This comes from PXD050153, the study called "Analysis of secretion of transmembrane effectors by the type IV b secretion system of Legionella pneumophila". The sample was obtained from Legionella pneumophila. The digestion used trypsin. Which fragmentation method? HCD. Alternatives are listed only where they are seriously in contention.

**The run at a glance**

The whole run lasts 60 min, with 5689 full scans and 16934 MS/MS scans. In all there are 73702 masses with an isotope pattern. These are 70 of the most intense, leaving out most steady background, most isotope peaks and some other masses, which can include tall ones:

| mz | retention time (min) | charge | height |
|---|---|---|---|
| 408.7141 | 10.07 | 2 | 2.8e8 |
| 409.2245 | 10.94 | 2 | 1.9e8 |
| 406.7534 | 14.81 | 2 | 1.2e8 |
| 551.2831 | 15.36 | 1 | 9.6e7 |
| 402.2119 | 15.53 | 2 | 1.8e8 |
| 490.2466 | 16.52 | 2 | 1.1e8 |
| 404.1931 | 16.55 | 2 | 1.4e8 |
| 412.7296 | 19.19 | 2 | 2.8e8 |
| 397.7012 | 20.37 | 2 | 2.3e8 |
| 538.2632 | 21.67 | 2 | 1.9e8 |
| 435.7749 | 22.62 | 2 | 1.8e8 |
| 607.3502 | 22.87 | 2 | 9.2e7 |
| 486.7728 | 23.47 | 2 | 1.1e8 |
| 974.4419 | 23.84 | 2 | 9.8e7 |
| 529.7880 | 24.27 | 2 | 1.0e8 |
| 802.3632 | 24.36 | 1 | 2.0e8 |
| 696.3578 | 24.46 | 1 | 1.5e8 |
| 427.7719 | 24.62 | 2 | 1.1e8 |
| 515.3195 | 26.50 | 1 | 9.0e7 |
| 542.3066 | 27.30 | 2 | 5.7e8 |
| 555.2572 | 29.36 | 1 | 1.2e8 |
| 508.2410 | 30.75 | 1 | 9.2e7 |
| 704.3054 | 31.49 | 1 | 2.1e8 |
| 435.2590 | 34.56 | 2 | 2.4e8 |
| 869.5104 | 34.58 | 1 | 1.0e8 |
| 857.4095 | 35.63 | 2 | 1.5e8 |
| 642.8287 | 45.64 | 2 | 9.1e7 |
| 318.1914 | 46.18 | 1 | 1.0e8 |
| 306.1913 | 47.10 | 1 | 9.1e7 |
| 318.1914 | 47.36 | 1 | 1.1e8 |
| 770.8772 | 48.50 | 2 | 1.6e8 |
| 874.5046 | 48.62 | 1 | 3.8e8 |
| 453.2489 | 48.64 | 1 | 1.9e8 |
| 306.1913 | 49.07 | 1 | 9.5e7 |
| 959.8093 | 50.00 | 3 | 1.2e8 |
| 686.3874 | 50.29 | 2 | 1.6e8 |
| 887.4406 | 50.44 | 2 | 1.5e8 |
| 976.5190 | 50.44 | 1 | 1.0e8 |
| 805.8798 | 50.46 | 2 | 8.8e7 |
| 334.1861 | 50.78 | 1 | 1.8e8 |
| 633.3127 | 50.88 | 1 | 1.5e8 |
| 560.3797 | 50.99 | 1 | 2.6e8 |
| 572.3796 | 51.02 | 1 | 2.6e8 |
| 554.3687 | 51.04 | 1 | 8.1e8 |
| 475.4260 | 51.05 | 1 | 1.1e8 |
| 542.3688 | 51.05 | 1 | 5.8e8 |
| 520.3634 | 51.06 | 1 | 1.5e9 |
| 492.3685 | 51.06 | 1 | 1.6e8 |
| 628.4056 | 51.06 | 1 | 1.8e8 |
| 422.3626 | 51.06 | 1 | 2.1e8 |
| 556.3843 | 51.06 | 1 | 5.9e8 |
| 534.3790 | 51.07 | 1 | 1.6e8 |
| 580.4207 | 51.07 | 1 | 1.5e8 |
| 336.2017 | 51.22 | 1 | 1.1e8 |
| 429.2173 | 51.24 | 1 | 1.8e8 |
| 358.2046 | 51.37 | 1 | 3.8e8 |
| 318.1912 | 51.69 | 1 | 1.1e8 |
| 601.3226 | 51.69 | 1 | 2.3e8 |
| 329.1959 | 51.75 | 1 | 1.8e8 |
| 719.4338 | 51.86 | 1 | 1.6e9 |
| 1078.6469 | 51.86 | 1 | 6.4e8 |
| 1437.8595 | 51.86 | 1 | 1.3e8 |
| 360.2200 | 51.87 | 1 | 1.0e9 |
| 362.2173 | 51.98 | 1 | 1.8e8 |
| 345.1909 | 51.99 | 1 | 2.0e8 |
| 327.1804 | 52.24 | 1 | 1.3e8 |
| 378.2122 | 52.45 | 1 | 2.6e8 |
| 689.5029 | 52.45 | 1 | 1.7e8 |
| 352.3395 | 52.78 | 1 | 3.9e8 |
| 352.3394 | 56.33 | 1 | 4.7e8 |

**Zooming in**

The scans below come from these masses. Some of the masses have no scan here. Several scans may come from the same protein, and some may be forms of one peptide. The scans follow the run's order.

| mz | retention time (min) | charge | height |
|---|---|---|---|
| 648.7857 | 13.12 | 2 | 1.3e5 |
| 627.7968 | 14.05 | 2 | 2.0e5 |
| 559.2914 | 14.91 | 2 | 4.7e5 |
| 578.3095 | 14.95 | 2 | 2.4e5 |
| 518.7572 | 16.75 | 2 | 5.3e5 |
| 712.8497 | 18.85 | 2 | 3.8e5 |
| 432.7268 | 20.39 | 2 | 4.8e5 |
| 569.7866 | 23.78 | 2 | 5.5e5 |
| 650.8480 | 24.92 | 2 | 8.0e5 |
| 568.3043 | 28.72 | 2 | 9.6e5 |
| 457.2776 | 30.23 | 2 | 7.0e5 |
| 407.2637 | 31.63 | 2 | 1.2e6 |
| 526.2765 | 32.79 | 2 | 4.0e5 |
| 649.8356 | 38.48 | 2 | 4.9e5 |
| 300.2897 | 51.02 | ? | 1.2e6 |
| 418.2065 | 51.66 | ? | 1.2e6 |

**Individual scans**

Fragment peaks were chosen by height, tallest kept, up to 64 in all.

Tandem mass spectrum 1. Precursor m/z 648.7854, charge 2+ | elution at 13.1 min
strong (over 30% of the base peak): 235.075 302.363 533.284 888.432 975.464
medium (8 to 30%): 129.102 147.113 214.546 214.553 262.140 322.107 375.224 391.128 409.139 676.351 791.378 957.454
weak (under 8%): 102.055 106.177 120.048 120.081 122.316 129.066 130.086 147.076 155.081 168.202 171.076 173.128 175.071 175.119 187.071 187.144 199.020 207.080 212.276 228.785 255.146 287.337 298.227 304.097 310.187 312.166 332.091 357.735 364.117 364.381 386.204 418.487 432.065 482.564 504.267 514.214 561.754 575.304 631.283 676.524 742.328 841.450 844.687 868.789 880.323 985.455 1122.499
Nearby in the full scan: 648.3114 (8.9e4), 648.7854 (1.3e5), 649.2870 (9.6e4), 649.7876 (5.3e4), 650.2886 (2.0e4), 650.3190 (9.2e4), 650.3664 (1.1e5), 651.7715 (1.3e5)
Identified fragments:
- y8, 888.432
- y9, 975.464
- int. SM(+15.99), 235.075
- y3, 375.224
- b3, 322.107
- y6, 676.351
- y1-H2O, 129.102
- y1, 147.113
- y2, 262.140
- y9-H2O, 957.454
- b4-H2O, 391.128
- b4, 409.139
- y7, 791.378
- b3-H2O, 304.097
- int. SM(+15.99)-CO, 207.080
- y5, 575.304
- y10^2+, 561.754
- y10, 1122.499
- b2, 175.071
- int. PDTAE, 514.214
- y1-NH3, 130.086
- y4, 504.267
- a2, 147.076
- imm. E, 102.055
Assignment: SSM(+15.99)SPDTAELDK, very high

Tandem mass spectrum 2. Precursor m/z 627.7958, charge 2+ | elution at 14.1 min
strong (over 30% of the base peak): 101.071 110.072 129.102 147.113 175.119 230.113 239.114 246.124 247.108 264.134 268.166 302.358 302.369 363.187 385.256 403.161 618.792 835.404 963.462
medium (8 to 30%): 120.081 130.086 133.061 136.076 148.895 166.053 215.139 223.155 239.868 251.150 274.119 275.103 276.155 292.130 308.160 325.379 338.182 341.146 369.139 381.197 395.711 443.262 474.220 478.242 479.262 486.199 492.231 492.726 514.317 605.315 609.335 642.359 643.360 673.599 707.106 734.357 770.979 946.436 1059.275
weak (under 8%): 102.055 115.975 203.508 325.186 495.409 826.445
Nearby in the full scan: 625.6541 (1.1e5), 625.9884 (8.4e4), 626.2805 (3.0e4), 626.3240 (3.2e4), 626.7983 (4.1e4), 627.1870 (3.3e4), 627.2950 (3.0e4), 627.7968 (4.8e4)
Identified fragments:
- y7, 835.404
- y1, 147.113
- a1, 101.071
- precursor-H2O^2+, 618.792
- y3, 363.187
- b3-NH3, 403.161
- y8, 963.462
- y1-H2O, 129.102
- a2, 264.134
- y5, 605.315
- y1-NH3, 130.086
- imm. Y, 136.076
- b2-H2O, 274.119
- y4, 492.231
- b2-NH3, 275.103
- y6, 734.357
- b2, 292.130
- y8-NH3, 946.436
- y4-H2O, 474.220
- y2, 276.155
- imm. E, 102.055
Assignment: QYQTEIESEK, very high

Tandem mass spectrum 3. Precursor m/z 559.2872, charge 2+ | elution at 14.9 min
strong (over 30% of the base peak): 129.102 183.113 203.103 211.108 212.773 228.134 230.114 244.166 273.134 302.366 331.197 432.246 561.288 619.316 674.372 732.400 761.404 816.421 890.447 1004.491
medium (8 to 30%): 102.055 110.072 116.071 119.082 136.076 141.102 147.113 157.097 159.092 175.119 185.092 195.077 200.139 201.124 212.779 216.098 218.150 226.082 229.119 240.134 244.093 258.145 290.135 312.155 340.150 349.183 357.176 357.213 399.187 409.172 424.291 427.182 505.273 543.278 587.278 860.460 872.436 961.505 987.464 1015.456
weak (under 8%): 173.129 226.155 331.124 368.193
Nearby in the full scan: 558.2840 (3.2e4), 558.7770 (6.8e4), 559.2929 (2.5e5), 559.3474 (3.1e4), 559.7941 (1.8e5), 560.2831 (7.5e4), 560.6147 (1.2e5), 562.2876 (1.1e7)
Identified fragments:
- y8, 890.447
- y7, 761.404
- b2, 228.134
- y1-H2O, 129.102
- y2, 244.166
- y6, 674.372
- y5, 561.288
- y9, 1004.491
- b2-NH3, 211.108
- int. SL-H2O, 183.113
- y3, 331.197
- y4, 432.246
- int. SP-CO, 157.097
- a2, 200.139
- y1, 147.113
- int. NE, 244.093
- b3-NH3, 340.150
- b3, 357.176
- y9-NH3, 987.464
- int. SL, 201.124
- y8-H2O, 872.436
- int. SP, 185.092
- int. NE-H2O, 226.082
- y5-H2O, 543.278
- int. NE-CO, 216.098
- imm. E, 102.055
- b4-NH3, 427.182
- y2-H2O, 226.155
- int. NES, 331.124
- int. SL-CO, 173.129
Assignment: LNESLETSPK, high

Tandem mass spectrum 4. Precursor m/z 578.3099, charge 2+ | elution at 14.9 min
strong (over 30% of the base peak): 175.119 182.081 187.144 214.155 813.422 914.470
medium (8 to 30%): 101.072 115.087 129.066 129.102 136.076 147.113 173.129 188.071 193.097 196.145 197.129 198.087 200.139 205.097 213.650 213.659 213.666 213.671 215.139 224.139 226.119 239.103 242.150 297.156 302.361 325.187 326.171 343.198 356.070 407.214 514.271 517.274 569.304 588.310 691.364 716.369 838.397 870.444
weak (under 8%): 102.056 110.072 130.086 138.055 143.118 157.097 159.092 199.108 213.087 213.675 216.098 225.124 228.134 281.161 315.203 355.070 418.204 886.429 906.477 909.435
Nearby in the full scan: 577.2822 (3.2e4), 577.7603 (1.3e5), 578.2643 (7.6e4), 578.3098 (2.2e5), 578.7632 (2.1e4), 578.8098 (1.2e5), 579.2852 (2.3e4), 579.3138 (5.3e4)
Identified fragments:
- y7, 813.422
- int. IT-CO, 187.144
- y8, 914.470
- a2, 214.155
- y1, 175.119
- y5, 588.310
- b2, 242.150
- int. IT-H2O, 197.129
- int. IT, 215.139
- b3-H2O, 325.187
- y7^2+, 407.214
- int. PQ, 226.119
- precursor-H2O^2+, 569.304
- b3-NH3, 326.171
- b2-H2O, 224.139
- y4, 517.274
- int. PQA, 297.156
- y6, 716.369
- a1, 101.072
- b3, 343.198
- int. VQ-CO, 200.139
- int. VQ, 228.134
- b2-NH3, 225.124
- y3, 418.204
- int. TP, 199.108
- a3, 315.203
Assignment: QITPQAVQDR, moderate; alternatively QLTPQAVQDR, very low
I/L variants: identical fragment masses.

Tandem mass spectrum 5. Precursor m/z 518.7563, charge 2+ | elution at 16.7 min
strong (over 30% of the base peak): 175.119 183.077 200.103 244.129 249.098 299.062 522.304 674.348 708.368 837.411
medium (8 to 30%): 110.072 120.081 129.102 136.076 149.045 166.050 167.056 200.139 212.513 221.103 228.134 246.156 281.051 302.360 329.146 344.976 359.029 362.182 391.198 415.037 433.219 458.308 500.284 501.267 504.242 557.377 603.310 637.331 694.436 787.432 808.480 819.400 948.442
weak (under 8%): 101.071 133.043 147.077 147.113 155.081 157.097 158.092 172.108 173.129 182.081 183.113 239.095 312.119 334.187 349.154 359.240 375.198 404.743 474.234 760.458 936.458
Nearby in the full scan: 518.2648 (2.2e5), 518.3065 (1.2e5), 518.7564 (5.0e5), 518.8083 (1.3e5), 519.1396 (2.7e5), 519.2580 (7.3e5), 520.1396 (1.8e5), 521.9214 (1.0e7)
Identified fragments:
- y7, 837.411
- b2, 200.103
- y1, 175.119
- y6, 708.368
- b2-NH3, 183.077
- y4, 522.304
- y2, 246.156
- y5, 637.331
- imm. Y, 136.076
- y8-NH3, 948.442
- y7-H2O, 819.400
- b3, 329.146
- b3-NH3, 312.119
- y8-H2O^2+, 474.234
- y3, 359.240
- imm. Q, 101.071
- a2, 172.108
- y1-NH3, 158.092
Assignment: AQEADYLAR, very high

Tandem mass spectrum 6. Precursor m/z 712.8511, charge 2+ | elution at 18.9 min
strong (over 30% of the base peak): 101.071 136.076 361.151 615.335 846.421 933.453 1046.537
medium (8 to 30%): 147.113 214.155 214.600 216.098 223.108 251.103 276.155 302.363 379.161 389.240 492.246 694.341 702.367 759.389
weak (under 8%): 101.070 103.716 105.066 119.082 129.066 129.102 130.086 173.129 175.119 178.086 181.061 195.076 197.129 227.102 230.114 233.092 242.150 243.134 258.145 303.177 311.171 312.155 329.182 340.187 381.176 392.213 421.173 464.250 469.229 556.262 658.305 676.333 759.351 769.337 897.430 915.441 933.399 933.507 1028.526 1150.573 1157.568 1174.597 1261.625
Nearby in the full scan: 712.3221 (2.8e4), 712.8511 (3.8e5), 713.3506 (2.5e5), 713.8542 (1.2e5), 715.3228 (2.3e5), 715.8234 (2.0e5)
Identified fragments:
- y9, 933.453
- imm. Q, 101.071
- imm. Y, 136.076
- y8, 846.421
- y10, 1046.537
- y5, 615.335
- b3-H2O, 361.151
- y7, 759.389
- b3, 379.161
- int. SQ, 216.098
- a2, 223.108
- b2, 251.103
- y3, 389.240
- y1, 147.113
- int. QL-CO, 214.155
- y2, 276.155
- b4, 492.246
- y6, 702.367
- int. SQL, 329.182
- y1-H2O, 129.102
- y9-H2O, 915.441
- int. QL, 242.150
- int. PEL, 340.187
- a4, 464.250
- int. PE, 227.102
- b2-H2O, 233.092
- y10-H2O, 1028.526
- int. SQL-H2O, 311.171
- y2-H2O, 258.145
- y12, 1261.625
- int. PELE, 469.229
- y1-NH3, 130.086
- y11, 1174.597
- y11-NH3, 1157.568
- int. EL, 243.134
Assignment: YSQLSSGSPELEK, low; alternatively YSQISSGSPELEK, low
I/L variants: identical fragment masses.

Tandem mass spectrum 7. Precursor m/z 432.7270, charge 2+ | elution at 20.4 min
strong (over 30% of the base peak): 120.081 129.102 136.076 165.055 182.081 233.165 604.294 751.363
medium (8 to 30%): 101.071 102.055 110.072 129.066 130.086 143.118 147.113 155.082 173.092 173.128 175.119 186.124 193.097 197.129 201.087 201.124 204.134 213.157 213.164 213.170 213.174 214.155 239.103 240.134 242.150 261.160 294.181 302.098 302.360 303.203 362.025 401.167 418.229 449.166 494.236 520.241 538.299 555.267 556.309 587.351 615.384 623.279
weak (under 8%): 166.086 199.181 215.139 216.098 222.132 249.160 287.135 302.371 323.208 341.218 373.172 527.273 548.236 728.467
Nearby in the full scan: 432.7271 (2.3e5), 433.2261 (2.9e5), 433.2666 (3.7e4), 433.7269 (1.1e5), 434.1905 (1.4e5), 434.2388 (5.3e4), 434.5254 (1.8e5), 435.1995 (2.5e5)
Identified fragments:
- y6, 604.294
- imm. F, 120.081
- a2, 233.165
- y7, 751.363
- y1-H2O, 129.102
- y3, 303.203
- y2, 204.134
- y1, 147.113
- int. GED, 302.098
- b2, 261.160
- y4, 418.229
- int. FGED, 449.166
- y1-NH3, 130.086
- imm. E, 102.055
- y2-H2O, 186.124
- int. GEDV, 401.167
Assignment: IFGEDVGK, very high

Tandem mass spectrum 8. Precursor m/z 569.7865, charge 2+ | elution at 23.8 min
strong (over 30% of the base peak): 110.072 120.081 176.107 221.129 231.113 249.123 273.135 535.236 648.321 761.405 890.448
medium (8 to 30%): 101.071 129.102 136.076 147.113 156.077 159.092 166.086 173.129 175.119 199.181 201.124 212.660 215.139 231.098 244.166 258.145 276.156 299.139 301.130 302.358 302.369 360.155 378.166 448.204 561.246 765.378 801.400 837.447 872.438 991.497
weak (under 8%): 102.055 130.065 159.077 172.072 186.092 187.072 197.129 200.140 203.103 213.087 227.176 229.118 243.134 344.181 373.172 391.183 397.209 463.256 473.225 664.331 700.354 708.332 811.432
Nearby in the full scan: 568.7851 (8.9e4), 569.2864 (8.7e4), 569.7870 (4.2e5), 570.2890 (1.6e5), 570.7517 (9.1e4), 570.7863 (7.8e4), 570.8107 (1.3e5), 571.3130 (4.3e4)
Identified fragments:
- imm. F, 120.081
- y6, 648.321
- a2, 221.129
- y8, 890.448
- y5, 535.236
- b2-H2O, 231.113
- y7, 761.405
- b2, 249.123
- b3-H2O, 360.155
- y2, 276.156
- y1-H2O, 129.102
- b3, 378.166
- y2-H2O, 258.145
- y9, 991.497
- int. EI-CO, 215.139
- y4, 448.204
- int. TE, 231.098
- y1, 147.113
- int. LS, 201.124
- y8-H2O, 872.438
- int. IL-CO, 199.181
- int. LS-CO, 173.129
- int. TEI, 344.181
- y3-H2O, 373.172
- int. TE-CO, 203.103
- imm. E, 102.055
- int. EI, 243.134
- int. TE-H2O, 213.087
- y3, 391.183
- int. IL, 227.176
Assignment: FTEILSGDEK, very high

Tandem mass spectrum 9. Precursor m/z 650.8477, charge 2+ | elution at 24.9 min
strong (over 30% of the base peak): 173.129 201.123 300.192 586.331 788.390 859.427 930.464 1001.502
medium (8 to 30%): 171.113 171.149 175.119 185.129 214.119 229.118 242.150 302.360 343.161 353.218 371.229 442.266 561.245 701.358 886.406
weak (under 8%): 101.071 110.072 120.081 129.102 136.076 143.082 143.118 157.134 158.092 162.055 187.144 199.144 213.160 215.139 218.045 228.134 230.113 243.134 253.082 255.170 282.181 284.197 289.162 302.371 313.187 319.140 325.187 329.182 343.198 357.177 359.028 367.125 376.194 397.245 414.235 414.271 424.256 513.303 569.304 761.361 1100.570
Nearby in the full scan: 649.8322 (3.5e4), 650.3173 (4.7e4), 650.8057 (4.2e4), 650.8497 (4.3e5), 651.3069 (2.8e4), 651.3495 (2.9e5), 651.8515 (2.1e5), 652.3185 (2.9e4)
Identified fragments:
- y6, 586.331
- b2, 201.123
- y11, 1001.502
- y9, 859.427
- y10, 930.464
- y8, 788.390
- a2, 173.129
- b3, 300.192
- b4, 371.229
- y7, 701.358
- int. VA, 171.113
- b4-H2O, 353.218
- int. AAA, 214.119
- int. VAA, 242.150
- y1, 175.119
- b5, 442.266
- y12, 1100.570
- b5-H2O, 424.256
- int. AAS, 230.113
- int. LVA, 284.197
- y1-NH3, 158.092
- y4, 376.194
- int. VA-CO, 143.118
- a5, 414.271
- b3-H2O, 282.181
- int. VAAA, 313.187
- y3, 289.162
- int. AA, 143.082
- b6, 513.303
- int. LV, 213.160
- y6-NH3, 569.304
Assignment: SLVAAASDPISGGR, very high

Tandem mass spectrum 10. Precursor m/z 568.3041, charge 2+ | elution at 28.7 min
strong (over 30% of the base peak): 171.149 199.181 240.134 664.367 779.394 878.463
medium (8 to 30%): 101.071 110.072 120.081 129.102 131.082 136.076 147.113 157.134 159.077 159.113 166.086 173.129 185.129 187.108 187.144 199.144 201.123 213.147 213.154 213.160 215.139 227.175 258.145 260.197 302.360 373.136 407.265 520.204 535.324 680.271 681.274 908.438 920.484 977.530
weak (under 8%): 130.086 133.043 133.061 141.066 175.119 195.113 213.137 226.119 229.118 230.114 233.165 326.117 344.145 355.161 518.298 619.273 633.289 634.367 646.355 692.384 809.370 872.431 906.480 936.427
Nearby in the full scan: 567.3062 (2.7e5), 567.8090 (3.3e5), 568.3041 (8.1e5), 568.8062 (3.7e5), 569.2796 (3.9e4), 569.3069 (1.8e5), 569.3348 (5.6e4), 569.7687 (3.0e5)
Identified fragments:
- y7, 878.463
- y6, 779.394
- b3-H2O, 240.134
- int. VV-CO, 171.149
- y5, 664.367
- b2, 159.077
- imm. F, 120.081
- int. SV-CO, 159.113
- y8, 977.530
- b3, 258.145
- y1, 147.113
- a2, 131.082
- int. DEQ, 373.136
- y3, 407.265
- y1-H2O, 129.102
- int. SV, 187.108
- y2, 260.197
- int. VV, 199.144
- int. DEQF, 520.204
- y4, 535.324
- imm. Q, 101.071
- y1-NH3, 130.086
- b2-H2O, 141.066
- y4-NH3, 518.298
- y5-H2O, 646.355
- int. VDE, 344.145
Assignment: ASVVDEQFLK, very high

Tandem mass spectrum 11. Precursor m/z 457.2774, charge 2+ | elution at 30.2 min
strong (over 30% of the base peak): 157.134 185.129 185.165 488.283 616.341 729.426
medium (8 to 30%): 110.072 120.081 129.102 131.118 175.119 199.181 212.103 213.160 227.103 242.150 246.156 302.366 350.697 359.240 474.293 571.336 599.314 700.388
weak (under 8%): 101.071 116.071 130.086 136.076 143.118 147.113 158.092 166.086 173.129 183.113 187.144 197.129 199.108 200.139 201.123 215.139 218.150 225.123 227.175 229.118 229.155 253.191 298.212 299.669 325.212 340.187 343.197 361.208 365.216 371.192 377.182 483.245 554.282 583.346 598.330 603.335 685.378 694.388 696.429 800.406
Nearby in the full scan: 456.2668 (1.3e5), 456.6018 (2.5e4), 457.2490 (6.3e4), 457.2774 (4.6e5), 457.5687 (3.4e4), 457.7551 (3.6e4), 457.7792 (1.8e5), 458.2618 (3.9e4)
Identified fragments:
- y6, 729.426
- a2, 157.134
- y5, 616.341
- b2, 185.129
- y4, 488.283
- y5-NH3, 599.314
- y3, 359.240
- y1, 175.119
- int. LL-CO, 199.181
- int. LQ, 242.150
- y2, 246.156
- y5-H2O^2+, 299.669
- int. LL, 227.175
- y6^2+, 365.216
- y5-H2O, 598.330
- b3, 298.212
- int. LQE, 371.192
- y1-NH3, 158.092
- imm. Q, 101.071
Assignment: ALLQELAR, very high

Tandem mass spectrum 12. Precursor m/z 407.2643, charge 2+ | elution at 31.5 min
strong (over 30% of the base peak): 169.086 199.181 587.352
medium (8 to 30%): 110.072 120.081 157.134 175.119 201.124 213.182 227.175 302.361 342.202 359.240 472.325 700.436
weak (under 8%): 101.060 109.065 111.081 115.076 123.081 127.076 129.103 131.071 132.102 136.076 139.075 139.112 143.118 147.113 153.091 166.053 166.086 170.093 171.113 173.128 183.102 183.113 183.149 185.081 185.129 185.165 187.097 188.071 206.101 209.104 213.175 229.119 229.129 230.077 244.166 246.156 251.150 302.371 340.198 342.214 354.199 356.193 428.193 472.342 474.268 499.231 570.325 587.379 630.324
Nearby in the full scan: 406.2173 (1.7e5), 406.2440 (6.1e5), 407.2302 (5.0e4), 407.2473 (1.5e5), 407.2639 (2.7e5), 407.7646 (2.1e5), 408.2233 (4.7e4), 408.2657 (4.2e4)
Identified fragments:
- y5, 587.352
- a2, 199.181
- y6, 700.436
- y4, 472.325
- int. IA-CO, 157.134
- b2, 227.175
- y1, 175.119
- int. LD-CO, 201.124
- y3, 359.240
- b3, 342.202
- y2-NH3, 229.129
- int. LD, 229.119
- y2, 246.156
- int. IA, 185.129
- y3-NH3, 342.214
- y5-NH3, 570.325
Assignment: LLDIIAR, very high

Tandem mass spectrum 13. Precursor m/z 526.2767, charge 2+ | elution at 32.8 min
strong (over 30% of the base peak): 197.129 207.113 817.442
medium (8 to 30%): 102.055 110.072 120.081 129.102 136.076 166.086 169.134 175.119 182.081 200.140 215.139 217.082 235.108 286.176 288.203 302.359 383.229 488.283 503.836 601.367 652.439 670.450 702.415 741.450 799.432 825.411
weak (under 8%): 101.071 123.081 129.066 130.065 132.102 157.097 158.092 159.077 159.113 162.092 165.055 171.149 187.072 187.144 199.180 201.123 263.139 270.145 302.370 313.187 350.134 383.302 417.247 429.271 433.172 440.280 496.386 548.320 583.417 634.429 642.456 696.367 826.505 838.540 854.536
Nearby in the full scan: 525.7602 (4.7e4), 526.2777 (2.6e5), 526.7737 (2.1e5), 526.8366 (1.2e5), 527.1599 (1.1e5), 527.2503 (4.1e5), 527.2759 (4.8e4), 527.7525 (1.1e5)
Identified fragments:
- a2, 207.113
- y7, 817.442
- int. TL-H2O, 197.129
- imm. F, 120.081
- y4, 488.283
- y6, 702.415
- b2, 235.108
- y2, 288.203
- int. TL, 215.139
- y5, 601.367
- y1, 175.119
- y7-H2O, 799.432
- imm. E, 102.055
- int. DT, 217.082
- int. TLA, 286.176
- b3, 350.134
- y1-NH3, 158.092
- int. TL-CO, 187.144
- y3, 417.247
- b4-H2O, 433.172
Assignment: SFDTLAELR, very high

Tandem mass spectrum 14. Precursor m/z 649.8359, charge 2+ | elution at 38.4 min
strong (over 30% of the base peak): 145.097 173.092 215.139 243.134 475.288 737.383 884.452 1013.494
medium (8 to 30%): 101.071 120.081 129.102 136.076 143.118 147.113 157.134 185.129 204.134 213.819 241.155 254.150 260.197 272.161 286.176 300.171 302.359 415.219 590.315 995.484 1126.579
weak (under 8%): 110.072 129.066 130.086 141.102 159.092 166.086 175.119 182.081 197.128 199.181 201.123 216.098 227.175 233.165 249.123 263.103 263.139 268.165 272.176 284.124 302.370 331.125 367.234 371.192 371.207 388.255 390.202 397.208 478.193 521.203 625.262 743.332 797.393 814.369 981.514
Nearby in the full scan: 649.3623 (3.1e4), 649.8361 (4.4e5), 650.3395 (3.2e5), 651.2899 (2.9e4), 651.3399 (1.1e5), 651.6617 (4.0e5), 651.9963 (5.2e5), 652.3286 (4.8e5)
Identified fragments:
- b2, 173.092
- y7, 884.452
- y8, 1013.494
- a2, 145.097
- y6, 737.383
- int. IE, 243.134
- int. IE-CO, 215.139
- y4, 475.288
- b3, 286.176
- y9, 1126.579
- imm. F, 120.081
- int. AI-CO, 157.134
- y5, 590.315
- int. AI, 185.129
- y8-H2O, 995.484
- y1, 147.113
- imm. Q, 101.071
- y1-H2O, 129.102
- b4, 415.219
- y2, 260.197
- y1-NH3, 130.086
- int. SQ, 216.098
- int. FDSQ, 478.193
- int. IEF, 390.202
- int. DSQ, 331.125
- b3-H2O, 268.165
- y3, 388.255
- b4-H2O, 397.208
- int. FD, 263.103
Assignment: TAIEFFDSQIK, very high

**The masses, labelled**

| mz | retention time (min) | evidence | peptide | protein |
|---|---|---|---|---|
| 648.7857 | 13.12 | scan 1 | SSM(+15.99)SPDTAELDK | 3-methyl-2-oxobutanoate dehydrogenase (2-methylpropanoyl-transferring) (A0A2S6F2U4) |
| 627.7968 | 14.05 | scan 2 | QYQTEIESEK | lem20 |
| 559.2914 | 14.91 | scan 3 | LNESLETSPK | lem20 |
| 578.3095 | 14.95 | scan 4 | QITPQAVQDR (I or L uncertain) | lem20 |
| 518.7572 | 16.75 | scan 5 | AQEADYLAR | 3-methyl-2-oxobutanoate dehydrogenase (2-methylpropanoyl-transferring) (A0A2S6F2U4) |
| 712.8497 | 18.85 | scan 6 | YSQLSSGSPELEK (I or L uncertain) | lem20 |
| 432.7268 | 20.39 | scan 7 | IFGEDVGK | 3-methyl-2-oxobutanoate dehydrogenase (2-methylpropanoyl-transferring) (A0A2S6F2U4) |
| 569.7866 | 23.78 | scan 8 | FTEILSGDEK | lem20 |
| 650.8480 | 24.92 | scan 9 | SLVAAASDPISGGR | 3-methyl-2-oxobutanoate dehydrogenase (2-methylpropanoyl-transferring) (A0A2S6F2U4) |
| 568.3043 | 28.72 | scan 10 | ASVVDEQFLK | 3-methyl-2-oxobutanoate dehydrogenase (2-methylpropanoyl-transferring) (A0A2S6F2U4) |
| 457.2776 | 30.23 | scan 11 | ALLQELAR | lem20 |
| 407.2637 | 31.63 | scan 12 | LLDIIAR | 3-methyl-2-oxobutanoate dehydrogenase (2-methylpropanoyl-transferring) (A0A2S6F2U4) |
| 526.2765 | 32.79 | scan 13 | SFDTLAELR | lem20 |
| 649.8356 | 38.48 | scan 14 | TAIEFFDSQIK | 3-methyl-2-oxobutanoate dehydrogenase (2-methylpropanoyl-transferring) (A0A2S6F2U4) |
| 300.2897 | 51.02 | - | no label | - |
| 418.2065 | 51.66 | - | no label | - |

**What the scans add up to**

- Scans 1, 5, 7, 9, 10, 12 and 14: 7 peptides of 3-methyl-2-oxobutanoate dehydrogenase (2-methylpropanoyl-transferring) (JBJ86_00385, A0A2S6F2U4). These scans cover residues 16-25, 37-48, 50-60, 63-69, 131-144, 274-282 and 431-438 of its 756 residues.
- Scans 2, 3, 4, 6, 8, 11 and 13: 7 peptides of Dot/Icm T4SS effector Lem20 (lem20, A0AAN5PHN7). These scans cover residues 35-43, 197-206, 218-227, 349-358, 373-380, 401-413 and 514-523 of its 590 residues.